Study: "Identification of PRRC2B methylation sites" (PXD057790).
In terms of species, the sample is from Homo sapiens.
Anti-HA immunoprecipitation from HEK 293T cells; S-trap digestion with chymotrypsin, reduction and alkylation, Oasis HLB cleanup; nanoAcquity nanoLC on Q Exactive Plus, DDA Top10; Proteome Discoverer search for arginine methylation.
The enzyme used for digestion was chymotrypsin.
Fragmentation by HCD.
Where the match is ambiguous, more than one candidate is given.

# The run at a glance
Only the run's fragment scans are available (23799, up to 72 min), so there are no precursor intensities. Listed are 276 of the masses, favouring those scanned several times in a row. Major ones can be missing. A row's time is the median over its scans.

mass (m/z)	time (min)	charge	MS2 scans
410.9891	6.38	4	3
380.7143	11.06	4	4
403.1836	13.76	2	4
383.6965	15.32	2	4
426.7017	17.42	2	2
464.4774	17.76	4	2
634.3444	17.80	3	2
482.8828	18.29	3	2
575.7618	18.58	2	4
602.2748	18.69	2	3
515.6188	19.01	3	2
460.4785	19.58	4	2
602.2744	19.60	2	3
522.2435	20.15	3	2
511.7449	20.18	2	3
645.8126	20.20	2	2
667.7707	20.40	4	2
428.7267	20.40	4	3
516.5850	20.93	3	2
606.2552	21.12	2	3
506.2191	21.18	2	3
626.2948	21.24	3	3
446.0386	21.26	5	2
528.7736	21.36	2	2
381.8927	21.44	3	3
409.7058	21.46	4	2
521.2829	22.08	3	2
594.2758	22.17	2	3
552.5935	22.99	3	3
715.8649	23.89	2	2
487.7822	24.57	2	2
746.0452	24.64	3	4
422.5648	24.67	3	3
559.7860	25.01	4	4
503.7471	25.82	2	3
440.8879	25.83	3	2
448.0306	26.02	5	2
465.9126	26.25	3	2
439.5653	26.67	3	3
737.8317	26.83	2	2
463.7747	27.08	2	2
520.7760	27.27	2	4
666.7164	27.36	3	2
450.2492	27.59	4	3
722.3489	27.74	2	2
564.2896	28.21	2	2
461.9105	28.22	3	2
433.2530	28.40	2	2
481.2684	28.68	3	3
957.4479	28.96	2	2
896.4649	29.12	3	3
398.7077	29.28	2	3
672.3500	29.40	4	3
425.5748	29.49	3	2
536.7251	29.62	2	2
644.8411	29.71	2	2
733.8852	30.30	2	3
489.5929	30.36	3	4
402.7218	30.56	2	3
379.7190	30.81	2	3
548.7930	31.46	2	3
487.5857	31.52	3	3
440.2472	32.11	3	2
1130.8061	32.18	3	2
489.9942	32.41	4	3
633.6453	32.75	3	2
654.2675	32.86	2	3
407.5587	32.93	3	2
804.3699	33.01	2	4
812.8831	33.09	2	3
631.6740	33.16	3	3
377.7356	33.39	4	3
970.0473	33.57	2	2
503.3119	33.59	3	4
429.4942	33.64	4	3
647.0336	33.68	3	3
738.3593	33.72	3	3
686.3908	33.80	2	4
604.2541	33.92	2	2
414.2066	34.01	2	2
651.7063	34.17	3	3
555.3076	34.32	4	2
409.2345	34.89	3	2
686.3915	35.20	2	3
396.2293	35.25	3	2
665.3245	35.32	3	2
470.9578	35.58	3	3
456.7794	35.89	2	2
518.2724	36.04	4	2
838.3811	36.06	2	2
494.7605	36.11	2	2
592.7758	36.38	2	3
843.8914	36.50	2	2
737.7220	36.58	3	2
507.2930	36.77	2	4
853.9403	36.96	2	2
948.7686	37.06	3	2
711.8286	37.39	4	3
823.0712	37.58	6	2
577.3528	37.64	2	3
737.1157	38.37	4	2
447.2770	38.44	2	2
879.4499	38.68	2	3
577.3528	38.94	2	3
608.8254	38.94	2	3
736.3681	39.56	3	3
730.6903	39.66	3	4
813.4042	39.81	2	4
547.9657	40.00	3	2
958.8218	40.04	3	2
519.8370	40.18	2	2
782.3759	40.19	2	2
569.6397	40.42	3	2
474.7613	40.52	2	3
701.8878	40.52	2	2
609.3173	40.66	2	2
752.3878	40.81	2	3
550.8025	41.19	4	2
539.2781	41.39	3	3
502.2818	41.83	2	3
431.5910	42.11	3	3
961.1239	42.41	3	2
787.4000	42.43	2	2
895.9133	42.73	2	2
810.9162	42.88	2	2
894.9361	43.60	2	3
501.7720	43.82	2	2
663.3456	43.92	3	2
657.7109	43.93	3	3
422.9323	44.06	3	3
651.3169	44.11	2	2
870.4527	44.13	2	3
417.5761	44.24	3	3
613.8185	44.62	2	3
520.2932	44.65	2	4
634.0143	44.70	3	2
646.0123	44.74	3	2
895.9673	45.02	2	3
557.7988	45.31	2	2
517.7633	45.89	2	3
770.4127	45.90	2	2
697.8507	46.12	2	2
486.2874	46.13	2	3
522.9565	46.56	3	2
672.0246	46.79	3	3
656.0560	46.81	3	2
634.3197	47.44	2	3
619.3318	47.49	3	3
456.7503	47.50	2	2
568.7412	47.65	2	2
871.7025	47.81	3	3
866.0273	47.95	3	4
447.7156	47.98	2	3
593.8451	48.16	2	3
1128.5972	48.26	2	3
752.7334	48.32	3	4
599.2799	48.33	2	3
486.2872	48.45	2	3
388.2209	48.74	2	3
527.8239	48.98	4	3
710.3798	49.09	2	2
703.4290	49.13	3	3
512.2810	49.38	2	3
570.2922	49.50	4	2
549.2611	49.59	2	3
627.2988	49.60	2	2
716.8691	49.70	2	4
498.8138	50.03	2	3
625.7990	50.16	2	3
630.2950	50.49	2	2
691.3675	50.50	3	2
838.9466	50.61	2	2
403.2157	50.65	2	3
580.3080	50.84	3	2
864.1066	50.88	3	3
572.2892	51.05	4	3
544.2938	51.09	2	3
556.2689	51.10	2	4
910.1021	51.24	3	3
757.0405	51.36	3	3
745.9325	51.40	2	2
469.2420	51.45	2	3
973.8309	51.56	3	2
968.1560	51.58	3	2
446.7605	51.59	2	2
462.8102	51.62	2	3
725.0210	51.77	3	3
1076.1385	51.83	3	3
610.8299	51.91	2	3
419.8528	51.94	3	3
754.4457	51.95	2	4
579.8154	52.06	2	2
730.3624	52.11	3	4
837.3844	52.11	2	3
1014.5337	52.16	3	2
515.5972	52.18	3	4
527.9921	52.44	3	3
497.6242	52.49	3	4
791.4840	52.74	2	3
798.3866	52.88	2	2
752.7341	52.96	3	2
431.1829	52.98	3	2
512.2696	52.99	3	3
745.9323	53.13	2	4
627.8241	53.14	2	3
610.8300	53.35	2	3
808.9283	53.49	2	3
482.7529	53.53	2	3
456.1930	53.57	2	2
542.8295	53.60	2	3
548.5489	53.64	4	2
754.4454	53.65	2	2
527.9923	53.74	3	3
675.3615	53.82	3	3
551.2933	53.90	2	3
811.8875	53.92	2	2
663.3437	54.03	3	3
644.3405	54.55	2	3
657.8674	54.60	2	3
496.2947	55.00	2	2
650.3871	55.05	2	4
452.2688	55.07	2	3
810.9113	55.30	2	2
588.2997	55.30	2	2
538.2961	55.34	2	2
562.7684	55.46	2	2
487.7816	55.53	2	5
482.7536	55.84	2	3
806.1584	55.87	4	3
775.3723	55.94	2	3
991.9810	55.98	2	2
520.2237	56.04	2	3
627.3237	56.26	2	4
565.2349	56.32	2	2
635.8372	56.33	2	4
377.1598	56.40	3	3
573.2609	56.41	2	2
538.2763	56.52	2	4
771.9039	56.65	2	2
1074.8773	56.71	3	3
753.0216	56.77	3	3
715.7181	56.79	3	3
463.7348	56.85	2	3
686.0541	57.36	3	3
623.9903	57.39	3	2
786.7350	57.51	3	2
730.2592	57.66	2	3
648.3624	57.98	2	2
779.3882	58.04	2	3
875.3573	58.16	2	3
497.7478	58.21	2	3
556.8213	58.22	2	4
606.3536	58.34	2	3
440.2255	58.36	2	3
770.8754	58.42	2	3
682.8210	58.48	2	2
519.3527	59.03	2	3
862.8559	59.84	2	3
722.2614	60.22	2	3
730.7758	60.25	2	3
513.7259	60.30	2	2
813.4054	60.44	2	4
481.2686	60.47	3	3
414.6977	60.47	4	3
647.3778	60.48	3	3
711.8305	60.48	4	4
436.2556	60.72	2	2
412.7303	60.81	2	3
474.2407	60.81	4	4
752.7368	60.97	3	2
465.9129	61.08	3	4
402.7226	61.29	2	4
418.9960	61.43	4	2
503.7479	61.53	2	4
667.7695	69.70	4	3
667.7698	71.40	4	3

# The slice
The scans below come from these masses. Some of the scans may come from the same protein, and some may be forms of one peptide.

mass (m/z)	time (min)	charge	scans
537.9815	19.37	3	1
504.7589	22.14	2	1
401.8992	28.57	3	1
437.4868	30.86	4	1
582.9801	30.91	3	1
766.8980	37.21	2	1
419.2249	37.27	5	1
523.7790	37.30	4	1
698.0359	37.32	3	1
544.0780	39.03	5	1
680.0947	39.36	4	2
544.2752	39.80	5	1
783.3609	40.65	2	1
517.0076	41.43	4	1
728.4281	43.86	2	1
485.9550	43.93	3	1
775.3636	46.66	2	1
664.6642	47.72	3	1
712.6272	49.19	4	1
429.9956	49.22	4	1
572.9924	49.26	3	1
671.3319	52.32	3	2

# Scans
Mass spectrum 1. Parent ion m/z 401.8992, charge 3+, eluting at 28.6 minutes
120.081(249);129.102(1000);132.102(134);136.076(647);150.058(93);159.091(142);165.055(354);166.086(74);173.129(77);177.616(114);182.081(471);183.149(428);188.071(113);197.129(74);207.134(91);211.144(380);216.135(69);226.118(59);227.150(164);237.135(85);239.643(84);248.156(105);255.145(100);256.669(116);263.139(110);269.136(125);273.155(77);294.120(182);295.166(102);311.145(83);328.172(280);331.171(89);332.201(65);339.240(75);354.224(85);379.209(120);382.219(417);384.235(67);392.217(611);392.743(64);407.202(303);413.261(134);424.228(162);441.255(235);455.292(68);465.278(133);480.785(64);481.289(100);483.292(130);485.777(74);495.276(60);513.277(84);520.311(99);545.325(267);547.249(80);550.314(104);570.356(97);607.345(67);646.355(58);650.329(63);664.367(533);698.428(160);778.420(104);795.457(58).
Peptide call: NGRIVGSKPLY
Certainty: 99%
Annotation: [(136.076, "imm(Y)"), (182.081, "y1"), (255.145, "int GSK-H2O"), (273.155, "int GSK"), (295.166, "y2"), (311.145, "b3-NH3"), (328.172, "b3"), (339.240, "int KPL"), (382.219, "y7++"), (392.217, "y3"), (413.261, "a4"), (424.228, "b4-NH3"), (441.255, "b4"), (520.311, "y4"), (545.325, "y10++"), (607.345, "y5"), (646.355, "y6-H2O"), (664.367, "y6"), (795.457, "b8-NH3")]

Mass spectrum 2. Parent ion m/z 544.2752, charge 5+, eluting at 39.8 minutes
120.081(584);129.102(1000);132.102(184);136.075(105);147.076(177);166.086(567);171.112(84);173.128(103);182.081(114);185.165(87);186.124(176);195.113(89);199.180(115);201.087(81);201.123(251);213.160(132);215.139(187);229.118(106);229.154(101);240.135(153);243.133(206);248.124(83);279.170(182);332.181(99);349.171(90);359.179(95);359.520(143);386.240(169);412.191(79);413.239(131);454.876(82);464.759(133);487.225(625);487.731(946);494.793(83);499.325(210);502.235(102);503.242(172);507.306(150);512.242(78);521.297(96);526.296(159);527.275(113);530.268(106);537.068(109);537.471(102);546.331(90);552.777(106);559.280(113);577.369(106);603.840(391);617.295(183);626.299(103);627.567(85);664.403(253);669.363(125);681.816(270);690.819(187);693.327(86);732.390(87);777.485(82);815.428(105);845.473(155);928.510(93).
Peptide call: EKHEDANKAVEEMN[+0.9840]GKEISGKIIF
Certainty: 90%
Annotation: [(120.081, "imm(F)"), (166.086, "y1"), (240.135, "b2-H2O"), (279.170, "y2"), (386.240, "int ISGK"), (503.242, "b9-H2O++"), (512.242, "b9++"), (546.331, "y10++"), (552.777, "b10-H2O++"), (577.369, "y5"), (603.840, "y11++"), (617.295, "b11-H2O++"), (626.299, "b11++"), (664.403, "y6"), (669.363, "y12++"), (681.816, "b12-H2O++"), (690.819, "b12++"), (777.485, "y7")]

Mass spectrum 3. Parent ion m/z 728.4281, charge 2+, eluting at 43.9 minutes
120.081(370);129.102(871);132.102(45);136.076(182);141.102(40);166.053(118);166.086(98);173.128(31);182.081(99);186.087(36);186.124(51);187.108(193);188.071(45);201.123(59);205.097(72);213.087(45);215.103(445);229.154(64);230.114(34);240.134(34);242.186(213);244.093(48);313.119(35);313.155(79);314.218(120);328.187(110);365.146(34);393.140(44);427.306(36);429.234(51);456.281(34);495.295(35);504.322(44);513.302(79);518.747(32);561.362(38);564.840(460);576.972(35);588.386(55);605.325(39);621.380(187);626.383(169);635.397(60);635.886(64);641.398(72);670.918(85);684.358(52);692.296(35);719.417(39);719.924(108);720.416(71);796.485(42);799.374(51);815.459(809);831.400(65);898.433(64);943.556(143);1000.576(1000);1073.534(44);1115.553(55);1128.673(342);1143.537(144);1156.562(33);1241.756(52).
Peptide call: DVIKGKPIRIMW
Certainty: 99%
Annotation: [(186.124, "int KG"), (187.108, "a2"), (205.097, "y1"), (215.103, "b2"), (242.186, "int IK"), (314.218, "int KGK"), (328.187, "b3"), (427.306, "int IKGK"), (456.281, "b4"), (495.295, "b5-H2O"), (504.322, "b9++"), (513.302, "b5"), (564.840, "y9++"), (605.325, "y4"), (621.380, "y10++"), (626.383, "b11++"), (641.398, "b6"), (670.918, "y11++"), (719.417, "precursor-H2O++"), (815.459, "y6"), (943.556, "y7"), (1000.576, "y8"), (1128.673, "y9"), (1241.756, "y10")]

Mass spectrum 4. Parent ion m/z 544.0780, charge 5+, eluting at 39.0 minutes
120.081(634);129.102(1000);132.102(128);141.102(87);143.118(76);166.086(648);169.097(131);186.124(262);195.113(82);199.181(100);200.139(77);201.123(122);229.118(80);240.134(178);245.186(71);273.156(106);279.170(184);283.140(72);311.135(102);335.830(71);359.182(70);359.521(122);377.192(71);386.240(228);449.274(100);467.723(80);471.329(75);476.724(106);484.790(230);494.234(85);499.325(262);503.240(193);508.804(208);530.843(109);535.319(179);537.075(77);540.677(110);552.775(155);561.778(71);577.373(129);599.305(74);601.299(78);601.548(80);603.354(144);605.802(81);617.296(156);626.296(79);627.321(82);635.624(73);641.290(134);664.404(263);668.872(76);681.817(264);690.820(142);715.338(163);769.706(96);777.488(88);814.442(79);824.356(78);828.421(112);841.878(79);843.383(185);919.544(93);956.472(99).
Against scan 2, this peptide measures about 0.99 Da lighter. Shared peaks include scan 2's b11++, b12++, y1, y2, y5, y6 and y7. Shifted by that mass, divided by the ion's charge: scan 2's y11++ to 603.354, y12++ to 668.872.
Peptide call: EKHEDANKAVEEMNGKEISGKIIF
Certainty: 99%
Annotation: [(120.081, "imm(F)"), (166.086, "y1"), (186.124, "int GK"), (200.139, "int KA"), (201.123, "int IS"), (229.118, "int VE"), (240.134, "b2-H2O"), (273.156, "int SGK"), (279.170, "y2"), (311.135, "b5-H2O++"), (377.192, "b3-H2O"), (386.240, "int ISGK"), (467.723, "b8-H2O++"), (476.724, "b8++"), (503.240, "b9-H2O++"), (508.804, "y9-H2O++"), (540.677, "precursor-NH3^5"), (552.775, "b10-H2O++"), (561.778, "b10++"), (577.373, "y5"), (603.354, "y11++"), (617.296, "b11-H2O++"), (626.296, "b11++"), (664.404, "y6"), (668.872, "y12++"), (681.817, "b12-H2O++"), (690.820, "b12++"), (777.488, "y7"), (824.356, "b7"), (841.878, "b15++")]

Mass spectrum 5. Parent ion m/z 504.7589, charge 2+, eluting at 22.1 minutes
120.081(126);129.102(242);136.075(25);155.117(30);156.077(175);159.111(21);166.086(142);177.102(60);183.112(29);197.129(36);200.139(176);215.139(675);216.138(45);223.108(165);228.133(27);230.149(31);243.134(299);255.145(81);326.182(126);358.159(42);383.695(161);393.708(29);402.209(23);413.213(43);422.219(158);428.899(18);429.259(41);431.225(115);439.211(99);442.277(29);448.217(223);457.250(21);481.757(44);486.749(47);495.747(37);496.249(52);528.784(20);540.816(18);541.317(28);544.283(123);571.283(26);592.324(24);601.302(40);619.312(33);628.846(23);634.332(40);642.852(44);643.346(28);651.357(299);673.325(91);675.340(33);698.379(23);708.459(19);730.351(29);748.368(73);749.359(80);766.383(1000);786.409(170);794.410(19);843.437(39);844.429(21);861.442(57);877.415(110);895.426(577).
Peptide call: LEDGRSKGF
Certainty: 99%
Annotation: [(120.081, "imm(F)"), (166.086, "y1"), (215.139, "a2"), (223.108, "y2"), (243.134, "b2"), (326.182, "y6++"), (358.159, "b3"), (383.695, "y7++"), (393.708, "b7++"), (413.213, "b8-H2O++"), (422.219, "b8++"), (429.259, "int GRSK"), (439.211, "y8-H2O++"), (448.217, "y8++"), (496.249, "precursor-NH3++"), (571.283, "b5"), (634.332, "y6-NH3"), (651.357, "y6"), (748.368, "y7-H2O"), (749.359, "y7-NH3"), (766.383, "y7"), (786.409, "b7"), (843.437, "b8"), (877.415, "y8-H2O"), (895.426, "y8")]

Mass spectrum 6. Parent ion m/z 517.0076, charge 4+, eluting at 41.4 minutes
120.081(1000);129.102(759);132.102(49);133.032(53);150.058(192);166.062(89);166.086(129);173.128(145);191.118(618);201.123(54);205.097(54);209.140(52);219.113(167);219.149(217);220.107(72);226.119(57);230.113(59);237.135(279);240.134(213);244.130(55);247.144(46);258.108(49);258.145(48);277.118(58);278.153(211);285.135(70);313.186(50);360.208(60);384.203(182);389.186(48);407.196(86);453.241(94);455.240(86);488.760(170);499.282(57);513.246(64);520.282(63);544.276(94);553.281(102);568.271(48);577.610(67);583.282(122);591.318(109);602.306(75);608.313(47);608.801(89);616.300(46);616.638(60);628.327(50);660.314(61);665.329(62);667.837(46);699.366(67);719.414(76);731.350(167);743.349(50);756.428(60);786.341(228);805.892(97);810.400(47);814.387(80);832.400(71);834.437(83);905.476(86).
Peptide call: AFVHFETQEAADKAIEKM
Certainty: 99%
Annotation: [(120.081, "imm(F)"), (150.058, "y1"), (191.118, "a2"), (209.140, "int VH-CO"), (219.113, "b2"), (219.149, "int FV-CO"), (230.113, "int TQ"), (237.135, "int VH"), (240.134, "int EK-H2O"), (244.130, "int DK"), (247.144, "int FV"), (258.108, "int QE"), (258.145, "int EK"), (277.118, "int FE"), (278.153, "y2"), (285.135, "int HF"), (360.208, "y6++"), (384.203, "int FVH"), (389.186, "y3-H2O"), (407.196, "y3"), (453.241, "y8++"), (455.240, "b4"), (488.760, "y9++"), (513.246, "int VHFE"), (520.282, "y4"), (544.276, "y10-H2O++"), (553.281, "y10++"), (583.282, "y15+++"), (591.318, "y5"), (602.306, "b5"), (608.313, "y11-H2O++"), (608.801, "y11-NH3++"), (665.329, "y17+++"), (667.837, "y12++"), (719.414, "y6"), (731.350, "b6"), (805.892, "y14++"), (814.387, "b7-H2O"), (832.400, "b7"), (834.437, "y7"), (905.476, "y8")]

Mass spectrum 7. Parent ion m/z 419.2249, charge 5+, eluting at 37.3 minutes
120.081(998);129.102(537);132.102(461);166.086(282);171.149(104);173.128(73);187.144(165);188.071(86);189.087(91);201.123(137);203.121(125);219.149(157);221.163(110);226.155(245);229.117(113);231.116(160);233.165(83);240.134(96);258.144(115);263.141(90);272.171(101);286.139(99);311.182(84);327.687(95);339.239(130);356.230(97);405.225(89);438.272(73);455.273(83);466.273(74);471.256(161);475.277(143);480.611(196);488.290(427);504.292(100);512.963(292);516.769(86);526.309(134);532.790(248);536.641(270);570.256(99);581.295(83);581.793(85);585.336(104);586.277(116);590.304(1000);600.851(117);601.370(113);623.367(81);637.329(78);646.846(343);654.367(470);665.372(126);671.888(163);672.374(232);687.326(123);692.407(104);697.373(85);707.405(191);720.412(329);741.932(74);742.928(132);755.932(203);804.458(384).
Peptide call: IKNLDDTIDDEKLRKEF
Certainty: 99%
Annotation: [(120.081, "imm(F)"), (166.086, "y1"), (226.155, "b4-H2O++"), (356.230, "b3"), (466.273, "y7-H2O++"), (471.256, "int KNLD"), (475.277, "y7++"), (532.790, "y8++"), (581.295, "y9-H2O++"), (581.793, "y9-NH3++"), (590.304, "y9++"), (646.846, "y10++"), (692.407, "y5"), (697.373, "y11++")]

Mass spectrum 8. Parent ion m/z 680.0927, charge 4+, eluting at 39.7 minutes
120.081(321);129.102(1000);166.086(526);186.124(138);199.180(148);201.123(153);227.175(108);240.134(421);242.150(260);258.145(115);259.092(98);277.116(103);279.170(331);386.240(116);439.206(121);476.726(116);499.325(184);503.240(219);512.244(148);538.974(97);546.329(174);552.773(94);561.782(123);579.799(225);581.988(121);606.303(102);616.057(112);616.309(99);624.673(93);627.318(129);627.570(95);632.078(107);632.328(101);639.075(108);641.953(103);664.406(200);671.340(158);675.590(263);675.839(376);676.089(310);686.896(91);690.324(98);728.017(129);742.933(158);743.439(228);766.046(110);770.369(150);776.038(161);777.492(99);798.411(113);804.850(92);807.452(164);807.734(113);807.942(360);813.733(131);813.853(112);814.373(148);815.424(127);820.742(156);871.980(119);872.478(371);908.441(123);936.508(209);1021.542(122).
The same neutral mass as scan 2, in a different charge state and at about the same time. Shared peaks include scan 2's b9++, y1, y2, y6, y7 and y10++.
Peptide call: EKHEDANKAVEEMN[+0.9840]GKEISGKIIF
Certainty: 85%
Annotation: [(120.081, "imm(F)"), (166.086, "y1"), (240.134, "b2-H2O"), (258.145, "b2"), (279.170, "y2"), (386.240, "int ISGK"), (476.726, "b8++"), (503.240, "b9-H2O++"), (512.244, "b9++"), (546.329, "y10++"), (552.773, "b10-H2O++"), (561.782, "b10++"), (664.406, "y6"), (675.590, "precursor-H2O++++"), (675.839, "precursor-NH3++++"), (676.089, "precursor-NH3++++ 13C"), (776.038, "b21+++"), (777.492, "y7"), (798.411, "y14++"), (804.850, "b14-H2O++"), (813.733, "b22+++"), (813.853, "b14++"), (820.742, "y22+++")]

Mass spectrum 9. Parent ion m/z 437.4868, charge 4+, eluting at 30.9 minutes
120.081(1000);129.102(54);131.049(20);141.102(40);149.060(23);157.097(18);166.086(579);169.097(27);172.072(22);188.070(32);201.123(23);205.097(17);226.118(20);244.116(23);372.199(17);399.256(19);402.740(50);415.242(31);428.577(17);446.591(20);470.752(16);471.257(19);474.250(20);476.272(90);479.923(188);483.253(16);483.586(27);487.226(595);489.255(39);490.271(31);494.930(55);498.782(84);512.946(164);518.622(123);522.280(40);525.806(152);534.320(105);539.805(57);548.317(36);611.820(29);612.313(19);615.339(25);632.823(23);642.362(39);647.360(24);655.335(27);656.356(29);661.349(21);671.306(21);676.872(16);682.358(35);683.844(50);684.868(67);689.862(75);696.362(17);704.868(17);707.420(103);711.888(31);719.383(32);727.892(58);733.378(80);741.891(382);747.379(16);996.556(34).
Peptide call: SQRDPSLRKSGVGNVF
Certainty: 99%
Annotation: [(120.081, "imm(F)"), (129.102, "int GV-CO"), (157.097, "int GV"), (166.086, "y1"), (172.072, "int GN"), (201.123, "int SL"), (244.116, "b4++"), (372.199, "b3"), (470.752, "b8++"), (471.257, "b8++ 13C"), (487.226, "b4"), (494.930, "b14+++"), (647.360, "b12-H2O++"), (656.356, "b12++"), (671.306, "b6"), (684.868, "b13++"), (733.378, "b14-NH3++"), (741.891, "b14++")]

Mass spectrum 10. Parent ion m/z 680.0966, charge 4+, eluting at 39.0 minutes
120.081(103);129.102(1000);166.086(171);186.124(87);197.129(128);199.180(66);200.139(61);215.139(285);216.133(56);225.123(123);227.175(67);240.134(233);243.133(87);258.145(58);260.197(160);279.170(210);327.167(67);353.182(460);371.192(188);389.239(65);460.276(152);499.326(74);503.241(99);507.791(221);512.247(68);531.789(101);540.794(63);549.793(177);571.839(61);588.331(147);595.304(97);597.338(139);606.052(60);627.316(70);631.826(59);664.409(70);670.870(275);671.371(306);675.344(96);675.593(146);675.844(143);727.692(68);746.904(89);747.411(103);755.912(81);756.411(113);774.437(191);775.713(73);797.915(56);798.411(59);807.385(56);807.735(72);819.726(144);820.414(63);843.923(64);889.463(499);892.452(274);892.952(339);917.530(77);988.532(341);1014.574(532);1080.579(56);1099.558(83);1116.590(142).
Peptide call: EKHEDANKAVEEMNGKEISGKIIF via the M+1 peak
Certainty: 90%
Annotation: [(120.081, "imm(F)"), (166.086, "y1"), (240.134, "b2-H2O"), (258.145, "b2"), (279.170, "y2"), (503.241, "b9-H2O++"), (512.247, "b9++"), (664.409, "y6"), (675.344, "precursor-H2O++++"), (675.593, "precursor-NH3++++"), (675.844, "precursor-NH3++++ 13C"), (775.713, "b21+++"), (797.915, "y14++"), (798.411, "y14++ 13C"), (820.414, "y22+++")]

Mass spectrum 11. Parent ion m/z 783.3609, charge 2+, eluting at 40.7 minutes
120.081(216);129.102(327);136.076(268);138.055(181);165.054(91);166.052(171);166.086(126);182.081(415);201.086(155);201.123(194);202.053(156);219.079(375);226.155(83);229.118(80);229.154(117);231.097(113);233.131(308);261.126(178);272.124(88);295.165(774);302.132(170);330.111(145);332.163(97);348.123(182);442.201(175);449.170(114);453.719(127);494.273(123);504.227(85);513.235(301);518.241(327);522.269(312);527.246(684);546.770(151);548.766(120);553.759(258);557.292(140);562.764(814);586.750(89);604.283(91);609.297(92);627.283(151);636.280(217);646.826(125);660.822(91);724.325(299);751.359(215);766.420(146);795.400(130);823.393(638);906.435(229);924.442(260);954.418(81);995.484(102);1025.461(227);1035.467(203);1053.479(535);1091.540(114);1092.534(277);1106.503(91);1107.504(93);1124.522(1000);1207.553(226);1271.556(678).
Peptide call: VGDLHSDVTEAM[+15.9949]LY
Certainty: 99%
Annotation: [(129.102, "a2"), (136.076, "imm(Y)"), (182.081, "y1"), (201.086, "int EA"), (201.123, "int VT"), (219.079, "int AM[+15.9949]"), (229.118, "int DL"), (231.097, "int TE"), (233.131, "int M[+15.9949]L-CO"), (261.126, "int M[+15.9949]L"), (272.124, "b3"), (295.165, "y2"), (302.132, "int SDV"), (330.111, "int EAM[+15.9949]-H2O"), (332.163, "int AM[+15.9949]L"), (348.123, "int EAM[+15.9949]"), (442.201, "y3"), (449.170, "int TEAM[+15.9949]"), (453.719, "b9-H2O++"), (494.273, "a5"), (513.235, "y4"), (518.241, "b10-H2O++"), (522.269, "b5"), (527.246, "b10++"), (553.759, "b11-H2O++"), (562.764, "b11++"), (609.297, "b6"), (627.283, "b12-H2O++"), (636.280, "b12++"), (724.325, "b7"), (751.359, "precursor-CH4SO++"), (795.400, "a8"), (823.393, "b8"), (906.435, "b9-H2O"), (924.442, "b9"), (1035.467, "b10-H2O"), (1053.479, "b10"), (1106.503, "b11-H2O"), (1107.504, "b11-H2O 13C"), (1124.522, "b11"), (1207.553, "b12-CH4SO"), (1271.556, "b12")]

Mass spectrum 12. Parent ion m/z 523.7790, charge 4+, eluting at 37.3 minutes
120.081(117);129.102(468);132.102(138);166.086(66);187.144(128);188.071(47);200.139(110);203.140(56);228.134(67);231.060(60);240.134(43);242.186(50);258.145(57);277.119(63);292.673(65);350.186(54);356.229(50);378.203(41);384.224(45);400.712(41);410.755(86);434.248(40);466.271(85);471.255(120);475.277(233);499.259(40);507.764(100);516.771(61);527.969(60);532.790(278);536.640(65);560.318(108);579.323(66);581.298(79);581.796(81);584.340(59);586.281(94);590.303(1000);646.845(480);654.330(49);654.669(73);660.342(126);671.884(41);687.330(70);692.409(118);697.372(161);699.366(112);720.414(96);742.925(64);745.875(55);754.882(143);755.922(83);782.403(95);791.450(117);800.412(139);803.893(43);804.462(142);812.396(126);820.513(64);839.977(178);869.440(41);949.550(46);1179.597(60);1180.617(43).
The same neutral mass as scan 7, in a different charge state and at about the same time. The peaks in common include that scan's b3, y1, y5, y7++, y8++, y9++, y10++ and y11++.
Peptide call: IKNLDDTIDDEKLRKEF
Certainty: 99%
Annotation: [(120.081, "imm(F)"), (166.086, "y1"), (200.139, "int NL-CO"), (228.134, "int NL"), (231.060, "int DD"), (240.134, "int EK-H2O"), (242.186, "b2"), (258.145, "int EK"), (277.119, "y2-H2O"), (292.673, "b5++"), (350.186, "b6++"), (356.229, "b3"), (400.712, "b7++"), (410.755, "y6++"), (466.271, "y7-H2O++"), (471.255, "int KNLD"), (475.277, "y7++"), (532.790, "y8++"), (579.323, "y4"), (581.298, "y9-H2O++"), (581.796, "y9-NH3++"), (584.340, "b5"), (590.303, "y9++"), (646.845, "y10++"), (660.342, "y16+++"), (692.409, "y5"), (697.372, "y11++"), (699.366, "b6"), (745.875, "y12-H2O++"), (754.882, "y12++"), (782.403, "b7-H2O"), (800.412, "b7"), (812.396, "y13++"), (949.550, "y7"), (1179.597, "y9")]

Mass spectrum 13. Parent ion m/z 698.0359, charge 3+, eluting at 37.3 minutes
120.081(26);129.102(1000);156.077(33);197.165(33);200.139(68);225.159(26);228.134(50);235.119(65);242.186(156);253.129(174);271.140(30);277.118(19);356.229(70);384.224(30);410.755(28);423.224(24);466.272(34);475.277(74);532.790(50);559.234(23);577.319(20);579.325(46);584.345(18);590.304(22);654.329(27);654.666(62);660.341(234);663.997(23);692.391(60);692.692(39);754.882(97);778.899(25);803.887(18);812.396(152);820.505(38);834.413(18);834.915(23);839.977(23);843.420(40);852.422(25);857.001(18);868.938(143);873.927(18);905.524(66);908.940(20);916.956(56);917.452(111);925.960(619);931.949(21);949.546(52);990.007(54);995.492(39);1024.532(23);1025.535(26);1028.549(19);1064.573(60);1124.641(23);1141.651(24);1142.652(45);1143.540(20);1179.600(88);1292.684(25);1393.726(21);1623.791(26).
The same neutral mass as scan 12, at another charge and at about the same time. The peaks in common include scan 12's y7, y7++, y8++, y9, y9++, y12++, y13++ and y16+++.
Peptide call: IKNLDDTIDDEKLRKEF
Certainty: 99%
Annotation: [(120.081, "imm(F)"), (200.139, "int NL-CO"), (225.159, "b2-NH3"), (228.134, "int NL"), (242.186, "b2"), (277.118, "y2-H2O"), (356.229, "b3"), (410.755, "y6++"), (423.224, "y3"), (466.272, "y7-H2O++"), (475.277, "y7++"), (532.790, "y8++"), (579.325, "y4"), (584.345, "b5"), (590.304, "y9++"), (660.341, "y16+++"), (754.882, "y12++"), (803.887, "y13-NH3++"), (812.396, "y13++"), (820.505, "y6"), (868.938, "y14++"), (916.956, "y15-H2O++"), (917.452, "y15-NH3++"), (925.960, "y15++"), (949.546, "y7"), (990.007, "y16++"), (1064.573, "y8"), (1179.600, "y9"), (1292.684, "y10"), (1393.726, "y11"), (1623.791, "y13")]

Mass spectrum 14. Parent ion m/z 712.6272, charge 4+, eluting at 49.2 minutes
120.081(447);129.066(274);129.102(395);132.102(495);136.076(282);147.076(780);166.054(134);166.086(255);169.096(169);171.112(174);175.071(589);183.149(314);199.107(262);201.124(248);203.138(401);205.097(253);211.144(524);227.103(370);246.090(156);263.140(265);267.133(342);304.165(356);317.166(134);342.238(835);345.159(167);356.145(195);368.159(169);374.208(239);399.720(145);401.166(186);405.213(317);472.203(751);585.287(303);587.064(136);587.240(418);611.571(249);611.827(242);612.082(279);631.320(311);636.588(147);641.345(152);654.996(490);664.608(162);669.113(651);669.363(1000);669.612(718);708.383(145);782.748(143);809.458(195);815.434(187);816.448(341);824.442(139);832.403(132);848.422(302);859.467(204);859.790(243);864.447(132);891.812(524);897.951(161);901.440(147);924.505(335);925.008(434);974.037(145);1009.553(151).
Peptide call: SSPEEATKAVTEMNGRIVGSKPLYVAL
Certainty: 90%
Annotation: [(132.102, "y1"), (136.076, "imm(Y)"), (147.076, "a2"), (175.071, "b2"), (203.138, "y2"), (356.145, "int PEE"), (374.208, "int PLY"), (401.166, "b4"), (669.113, "y25++++"), (669.363, "y25++++ 13C"), (669.612, "y25++++ 13C2"), (809.458, "y15++"), (816.448, "y23+++"), (859.467, "y24+++"), (891.812, "y25+++"), (924.505, "y17++"), (925.008, "y17++ 13C"), (974.037, "y18++"), (1009.553, "y19++")]

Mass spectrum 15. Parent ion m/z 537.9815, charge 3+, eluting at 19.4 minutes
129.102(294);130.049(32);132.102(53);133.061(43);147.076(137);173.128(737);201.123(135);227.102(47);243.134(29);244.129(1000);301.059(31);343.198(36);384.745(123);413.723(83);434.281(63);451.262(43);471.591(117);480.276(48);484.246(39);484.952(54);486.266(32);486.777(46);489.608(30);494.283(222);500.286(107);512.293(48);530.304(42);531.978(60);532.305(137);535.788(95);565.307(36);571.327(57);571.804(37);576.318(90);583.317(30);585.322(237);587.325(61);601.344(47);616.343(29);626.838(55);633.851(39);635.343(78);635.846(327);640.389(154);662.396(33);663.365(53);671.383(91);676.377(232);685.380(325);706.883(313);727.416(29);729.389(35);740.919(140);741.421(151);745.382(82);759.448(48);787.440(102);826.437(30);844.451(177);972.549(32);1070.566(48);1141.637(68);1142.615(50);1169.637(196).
Peptide call: VGRAQKKVERQAEL
Certainty: 90%
Annotation: [(129.102, "a2"), (132.102, "y1"), (243.134, "y2-H2O"), (384.745, "b7++"), (413.723, "y7-H2O++"), (434.281, "b8++"), (486.777, "y8++"), (494.283, "b5-H2O"), (512.293, "b5"), (531.978, "precursor-H2O+++"), (532.305, "precursor-NH3+++"), (616.343, "y5"), (640.389, "b6"), (740.919, "b13++"), (741.421, "b13++ 13C"), (745.382, "y6"), (826.437, "y7-H2O"), (844.451, "y7"), (972.549, "y8")]

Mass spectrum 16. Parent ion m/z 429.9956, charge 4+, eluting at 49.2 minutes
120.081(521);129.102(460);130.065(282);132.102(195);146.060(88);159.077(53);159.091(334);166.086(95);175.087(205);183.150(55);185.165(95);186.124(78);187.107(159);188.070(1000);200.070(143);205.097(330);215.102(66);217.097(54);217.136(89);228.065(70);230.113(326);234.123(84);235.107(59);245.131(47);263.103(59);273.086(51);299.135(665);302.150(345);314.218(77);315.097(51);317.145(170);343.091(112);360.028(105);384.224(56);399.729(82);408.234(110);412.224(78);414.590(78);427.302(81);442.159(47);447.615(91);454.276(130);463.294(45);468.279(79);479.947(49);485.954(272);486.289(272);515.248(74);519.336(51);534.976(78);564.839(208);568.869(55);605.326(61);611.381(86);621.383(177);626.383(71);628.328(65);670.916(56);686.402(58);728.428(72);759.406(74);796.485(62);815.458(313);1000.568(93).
Against scan 3, this peptide measures about 261.11 Da heavier. Recurring here: scan 3's y1, y4, y6, y8, y9++, y10++ and y11++.
Peptide call: NFDVIKGKPIRIMW
Certainty: 99%
Annotation: [(120.081, "imm(F)"), (159.091, "imm(W)"), (205.097, "y1"), (234.123, "a2"), (314.218, "int KGK"), (408.234, "y6++"), (414.590, "y10+++"), (427.302, "int IKGK"), (447.615, "y11+++"), (485.954, "y12+++"), (486.289, "y12+++ 13C"), (534.976, "y13+++"), (564.839, "y9++"), (605.326, "y4"), (621.383, "y10++"), (670.916, "y11++"), (728.428, "y12++"), (815.458, "y6"), (1000.568, "y8")]

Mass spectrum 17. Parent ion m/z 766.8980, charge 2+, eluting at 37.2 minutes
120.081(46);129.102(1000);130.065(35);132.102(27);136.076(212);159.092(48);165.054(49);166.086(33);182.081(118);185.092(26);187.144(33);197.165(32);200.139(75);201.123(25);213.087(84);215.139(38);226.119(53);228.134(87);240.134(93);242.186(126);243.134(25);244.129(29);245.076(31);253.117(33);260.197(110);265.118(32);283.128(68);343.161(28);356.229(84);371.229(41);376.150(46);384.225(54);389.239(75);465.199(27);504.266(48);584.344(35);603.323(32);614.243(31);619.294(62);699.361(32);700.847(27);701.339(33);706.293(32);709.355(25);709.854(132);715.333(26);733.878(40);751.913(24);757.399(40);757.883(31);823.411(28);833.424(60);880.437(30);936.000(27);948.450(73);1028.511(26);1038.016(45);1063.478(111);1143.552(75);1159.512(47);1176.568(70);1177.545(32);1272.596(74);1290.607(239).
Peptide call: IKNLDDTIDDEKL via the M+1 peak
Certainty: 99%
Annotation: [(132.102, "y1"), (242.186, "b2"), (260.197, "y2"), (343.161, "int NLD"), (356.229, "b3"), (371.229, "y3-H2O"), (389.239, "y3"), (504.266, "y4"), (584.344, "b5"), (619.294, "y5"), (699.361, "b6"), (700.847, "b12++"), (701.339, "y12-NH3++"), (709.854, "y12++"), (757.883, "precursor-NH3++"), (833.424, "y7"), (948.450, "y8"), (1063.478, "y9"), (1143.552, "b10"), (1176.568, "y10"), (1272.596, "b11"), (1290.607, "y11")]

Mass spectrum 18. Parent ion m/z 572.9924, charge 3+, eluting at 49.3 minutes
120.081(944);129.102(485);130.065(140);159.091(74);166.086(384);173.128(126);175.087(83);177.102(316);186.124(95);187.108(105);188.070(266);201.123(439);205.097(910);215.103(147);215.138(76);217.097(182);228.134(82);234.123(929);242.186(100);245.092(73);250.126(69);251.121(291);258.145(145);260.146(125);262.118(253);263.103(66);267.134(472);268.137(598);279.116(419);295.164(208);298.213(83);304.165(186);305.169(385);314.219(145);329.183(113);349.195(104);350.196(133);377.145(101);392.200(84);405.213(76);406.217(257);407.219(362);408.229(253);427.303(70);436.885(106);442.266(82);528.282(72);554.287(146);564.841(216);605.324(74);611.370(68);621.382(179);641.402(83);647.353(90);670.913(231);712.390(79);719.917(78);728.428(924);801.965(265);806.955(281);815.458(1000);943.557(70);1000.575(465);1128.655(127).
The same neutral mass as scan 16, at another charge and at about the same time. Recurring here: that scan's y4, y6, y6++, y8, y9++, y10++, y11++ and y12++.
Peptide call: NFDVIKGKPIRIMW
Certainty: 99%
Annotation: [(120.081, "imm(F)"), (159.091, "imm(W)"), (186.124, "int KG"), (187.108, "int DV-CO"), (205.097, "y1"), (215.103, "int DV"), (234.123, "a2"), (242.186, "int IK"), (245.092, "b2-NH3"), (262.118, "b2"), (263.103, "int FD"), (314.219, "int KGK"), (350.196, "b6-H2O++"), (377.145, "b3"), (408.229, "y6++"), (427.303, "int IKGK"), (564.841, "y9++"), (605.324, "y4"), (611.370, "int PIRIM"), (621.382, "y10++"), (670.913, "y11++"), (719.917, "y12-NH3++"), (728.428, "y12++"), (801.965, "y13++"), (815.458, "y6"), (943.557, "y7"), (1000.575, "y8")]

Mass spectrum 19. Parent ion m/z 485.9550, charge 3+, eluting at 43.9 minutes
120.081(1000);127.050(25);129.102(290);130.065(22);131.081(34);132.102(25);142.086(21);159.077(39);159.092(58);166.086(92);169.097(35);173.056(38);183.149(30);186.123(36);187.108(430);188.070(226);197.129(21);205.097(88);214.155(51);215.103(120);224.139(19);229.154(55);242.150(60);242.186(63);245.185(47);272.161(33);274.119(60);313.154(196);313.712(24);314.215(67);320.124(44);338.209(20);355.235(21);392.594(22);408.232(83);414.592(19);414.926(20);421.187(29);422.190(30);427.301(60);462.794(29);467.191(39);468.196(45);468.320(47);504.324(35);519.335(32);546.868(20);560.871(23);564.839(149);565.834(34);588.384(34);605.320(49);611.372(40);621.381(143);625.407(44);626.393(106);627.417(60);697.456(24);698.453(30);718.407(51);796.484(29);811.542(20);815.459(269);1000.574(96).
Same neutral mass as scan 3, in a different charge state and at about the same time. Recurring here: that scan's b2, b9++, y1, y4, y6, y8, y9++ and y10++.
Peptide call: DVIKGKPIRIMW
Certainty: 99%
Annotation: [(159.092, "imm(W)"), (187.108, "a2"), (205.097, "y1"), (215.103, "b2"), (408.232, "y6++"), (414.592, "y10+++"), (414.926, "y10+++ 13C"), (427.301, "int IKGK"), (504.324, "b9++"), (564.839, "y9++"), (605.320, "y4"), (611.372, "int PIRIM"), (621.381, "y10++"), (718.407, "y5"), (815.459, "y6"), (1000.574, "y8")]

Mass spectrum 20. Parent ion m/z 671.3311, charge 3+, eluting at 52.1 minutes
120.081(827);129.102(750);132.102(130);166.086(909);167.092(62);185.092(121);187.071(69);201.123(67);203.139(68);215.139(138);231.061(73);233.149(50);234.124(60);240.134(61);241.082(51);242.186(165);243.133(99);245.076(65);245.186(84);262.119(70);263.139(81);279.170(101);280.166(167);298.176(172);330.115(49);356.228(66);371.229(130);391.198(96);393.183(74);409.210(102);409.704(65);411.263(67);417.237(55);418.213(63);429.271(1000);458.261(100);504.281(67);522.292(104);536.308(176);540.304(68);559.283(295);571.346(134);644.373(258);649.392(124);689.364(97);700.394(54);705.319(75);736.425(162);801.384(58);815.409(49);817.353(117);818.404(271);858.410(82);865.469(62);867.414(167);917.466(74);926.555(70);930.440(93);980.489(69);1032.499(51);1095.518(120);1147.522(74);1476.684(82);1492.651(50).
Peptide call: IKNFGEEVDDESLKELF
Certainty: 99%
Annotation: [(120.081, "imm(F)"), (166.086, "y1"), (187.071, "int GE"), (201.123, "int SL"), (215.139, "int EL-CO"), (231.061, "int DD"), (234.124, "int NF-CO"), (242.186, "b2"), (243.133, "int EL"), (245.076, "int DE"), (262.119, "int NF"), (279.170, "y2"), (356.228, "b3"), (371.229, "int LKE"), (409.704, "b7++"), (458.261, "int ESLK"), (536.308, "y4"), (649.392, "y5"), (689.364, "b6"), (736.425, "y6"), (801.384, "b7-NH3"), (818.404, "b7"), (858.410, "b15-H2O++"), (865.469, "y7"), (867.414, "b15++"), (917.466, "b8"), (980.489, "y8"), (1032.499, "b9"), (1095.518, "y9"), (1147.522, "b10"), (1476.684, "b13")]

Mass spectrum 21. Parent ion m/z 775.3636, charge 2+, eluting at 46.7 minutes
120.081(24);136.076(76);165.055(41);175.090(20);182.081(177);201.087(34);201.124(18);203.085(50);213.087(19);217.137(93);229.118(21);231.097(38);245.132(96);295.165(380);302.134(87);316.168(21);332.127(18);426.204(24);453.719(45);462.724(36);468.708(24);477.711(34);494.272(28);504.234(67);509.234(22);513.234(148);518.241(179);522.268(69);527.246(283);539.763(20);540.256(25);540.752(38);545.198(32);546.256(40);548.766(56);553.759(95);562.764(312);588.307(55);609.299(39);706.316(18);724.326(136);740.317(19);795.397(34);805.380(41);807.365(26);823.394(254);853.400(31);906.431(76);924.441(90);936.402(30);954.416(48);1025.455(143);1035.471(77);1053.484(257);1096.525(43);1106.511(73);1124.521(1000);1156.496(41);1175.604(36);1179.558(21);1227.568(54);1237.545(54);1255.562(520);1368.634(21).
Compared with scan 11, the neutral mass is about 15.99 Da lighter. The peaks in common include scan 11's b8, b9, b10, b10++, b11, b11++, y1 and y2. Shifted by that mass: that scan's b12 to 1255.562, y3 to 426.204.
Peptide call: VGDLHSDVTEAMLY
Certainty: 99%
Annotation: [(136.076, "imm(Y)"), (175.090, "int AM-CO"), (182.081, "y1"), (201.087, "int EA"), (201.124, "int VT"), (203.085, "int AM"), (213.087, "int TE-H2O"), (217.137, "int ML-CO"), (229.118, "int DL"), (231.097, "int TE"), (245.132, "int ML"), (295.165, "y2"), (302.134, "int SDV"), (316.168, "int AML"), (332.127, "int EAM"), (426.204, "y3"), (453.719, "b9-H2O++"), (462.724, "b9++"), (494.272, "a5"), (518.241, "b10-H2O++"), (522.268, "b5"), (527.246, "b10++"), (553.759, "b11-H2O++"), (562.764, "b11++"), (609.299, "b6"), (706.316, "b7-H2O"), (724.326, "b7"), (795.397, "a8"), (805.380, "b8-H2O"), (823.394, "b8"), (906.431, "b9-H2O"), (924.441, "b9"), (1035.471, "b10-H2O"), (1053.484, "b10"), (1096.525, "a11"), (1106.511, "b11-H2O"), (1124.521, "b11"), (1227.568, "a12"), (1237.545, "b12-H2O"), (1255.562, "b12"), (1368.634, "b13")]

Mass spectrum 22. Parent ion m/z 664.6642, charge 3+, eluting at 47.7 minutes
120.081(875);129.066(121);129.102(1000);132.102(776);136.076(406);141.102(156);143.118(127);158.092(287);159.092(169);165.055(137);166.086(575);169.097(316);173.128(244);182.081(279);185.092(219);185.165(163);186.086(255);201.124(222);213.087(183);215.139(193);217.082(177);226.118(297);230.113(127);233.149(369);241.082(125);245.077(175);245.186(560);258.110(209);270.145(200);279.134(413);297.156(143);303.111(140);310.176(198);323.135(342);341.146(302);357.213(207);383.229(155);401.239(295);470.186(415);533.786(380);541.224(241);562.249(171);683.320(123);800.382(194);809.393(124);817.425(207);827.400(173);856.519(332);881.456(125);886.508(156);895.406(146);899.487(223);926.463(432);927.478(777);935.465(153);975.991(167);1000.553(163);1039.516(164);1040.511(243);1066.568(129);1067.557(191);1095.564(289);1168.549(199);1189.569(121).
Peptide call: ETQEAADKAIEKMNGMLL
Certainty: 90%
Annotation: [(132.102, "y1"), (213.087, "b2-H2O"), (245.186, "y2"), (258.110, "int AAD"), (303.111, "int MNG"), (341.146, "b3-H2O"), (470.186, "b4-H2O"), (541.224, "b5-H2O"), (800.382, "b15-NH3++"), (817.425, "y15++"), (881.456, "y16++"), (935.465, "y8"), (1039.516, "b10-H2O"), (1168.549, "b11-H2O")]

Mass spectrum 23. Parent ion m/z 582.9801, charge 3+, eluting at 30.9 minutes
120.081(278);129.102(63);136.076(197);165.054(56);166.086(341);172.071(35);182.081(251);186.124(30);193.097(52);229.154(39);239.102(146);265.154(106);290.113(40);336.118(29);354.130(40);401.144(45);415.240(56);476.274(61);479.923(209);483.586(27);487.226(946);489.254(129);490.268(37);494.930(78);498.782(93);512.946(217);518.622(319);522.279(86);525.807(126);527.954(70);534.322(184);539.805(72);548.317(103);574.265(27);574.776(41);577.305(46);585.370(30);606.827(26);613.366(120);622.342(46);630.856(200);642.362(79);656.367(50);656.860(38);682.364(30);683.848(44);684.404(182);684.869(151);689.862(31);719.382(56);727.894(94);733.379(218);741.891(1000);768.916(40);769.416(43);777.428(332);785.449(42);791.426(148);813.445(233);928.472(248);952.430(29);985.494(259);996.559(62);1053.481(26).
The same neutral mass as scan 9, at another charge and at about the same time. Shared peaks include that scan's b4, b13++, b14++ and y1.
Peptide call: SQRDPSLRKSGVGNVF
Certainty: 90%
Annotation: [(120.081, "imm(F)"), (166.086, "y1"), (172.071, "int GN"), (265.154, "y2"), (487.226, "b4"), (577.305, "precursor-NH3+++"), (606.827, "b11++"), (622.342, "y12-NH3++"), (630.856, "y12++"), (684.869, "b13++"), (733.379, "b14-NH3++"), (741.891, "b14++"), (791.426, "b15++")]
Probable second peptide in the scan: LTRELAEDGY, charge 2, m/z 583.79; its peaks: y1 182.081, y2 239.102, y3 354.130, b5 613.366, b6 684.404, b7 813.445, b8 928.472, y8 952.430, b9 985.494, y9 1053.481

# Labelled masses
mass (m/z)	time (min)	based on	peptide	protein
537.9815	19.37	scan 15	VGRAQKKVERQAEL	PABPC4 (or a close relative)
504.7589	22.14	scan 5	LEDGRSKGF	PABPC4
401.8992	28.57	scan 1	NGRIVGSKPLY	PABPC4
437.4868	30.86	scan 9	SQRDPSLRKSGVGNVF	PABPC4 (or a close relative)
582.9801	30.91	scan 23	SQRDPSLRKSGVGNVF	PABPC4 (or a close relative)
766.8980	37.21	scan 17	IKNLDDTIDDEKL via the M+1 peak	PABPC4 (or a close relative)
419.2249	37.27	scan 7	IKNLDDTIDDEKLRKEF	PABPC4
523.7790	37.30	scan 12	IKNLDDTIDDEKLRKEF	PABPC4
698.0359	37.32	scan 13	IKNLDDTIDDEKLRKEF	PABPC4
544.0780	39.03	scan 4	EKHEDANKAVEEMNGKEISGKIIF	PABPC4
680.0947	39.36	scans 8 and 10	EKHEDANKAVEEMNGKEISGKIIF via the M+1 peak	PABPC4
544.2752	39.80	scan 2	EKHEDANKAVEEMN[+0.9840]GKEISGKIIF	PABPC4
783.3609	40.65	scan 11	VGDLHSDVTEAM[+15.9949]LY	PABPC4
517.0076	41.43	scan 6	AFVHFETQEAADKAIEKM	PABPC4
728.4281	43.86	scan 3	DVIKGKPIRIMW	PABPC4
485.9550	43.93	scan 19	DVIKGKPIRIMW	PABPC4
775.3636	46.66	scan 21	VGDLHSDVTEAMLY	PABPC4
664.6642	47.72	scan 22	ETQEAADKAIEKMNGMLL	PABPC4
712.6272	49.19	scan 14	SSPEEATKAVTEMNGRIVGSKPLYVAL	PABPC4
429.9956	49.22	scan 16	NFDVIKGKPIRIMW	PABPC4
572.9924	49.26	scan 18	NFDVIKGKPIRIMW	PABPC4
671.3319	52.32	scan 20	IKNFGEEVDDESLKELF	PABPC4

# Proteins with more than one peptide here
- Scans 1, 2, 3, 4, 5, 6, 7, 8, 9, 10, 11, 12, 13, 14, 15, 16, 17, 18, 19, 20, 21, 22 and 23: 14 peptides of Polyadenylate-binding protein 4 (PABPC4, Q13310). These scans cover residues 15-28, 73-102, 141-163, 195-211, 239-276, 298-314, 327-335 and 341-367 of its 644 residues. 3 of the peptides could also come from a close relative.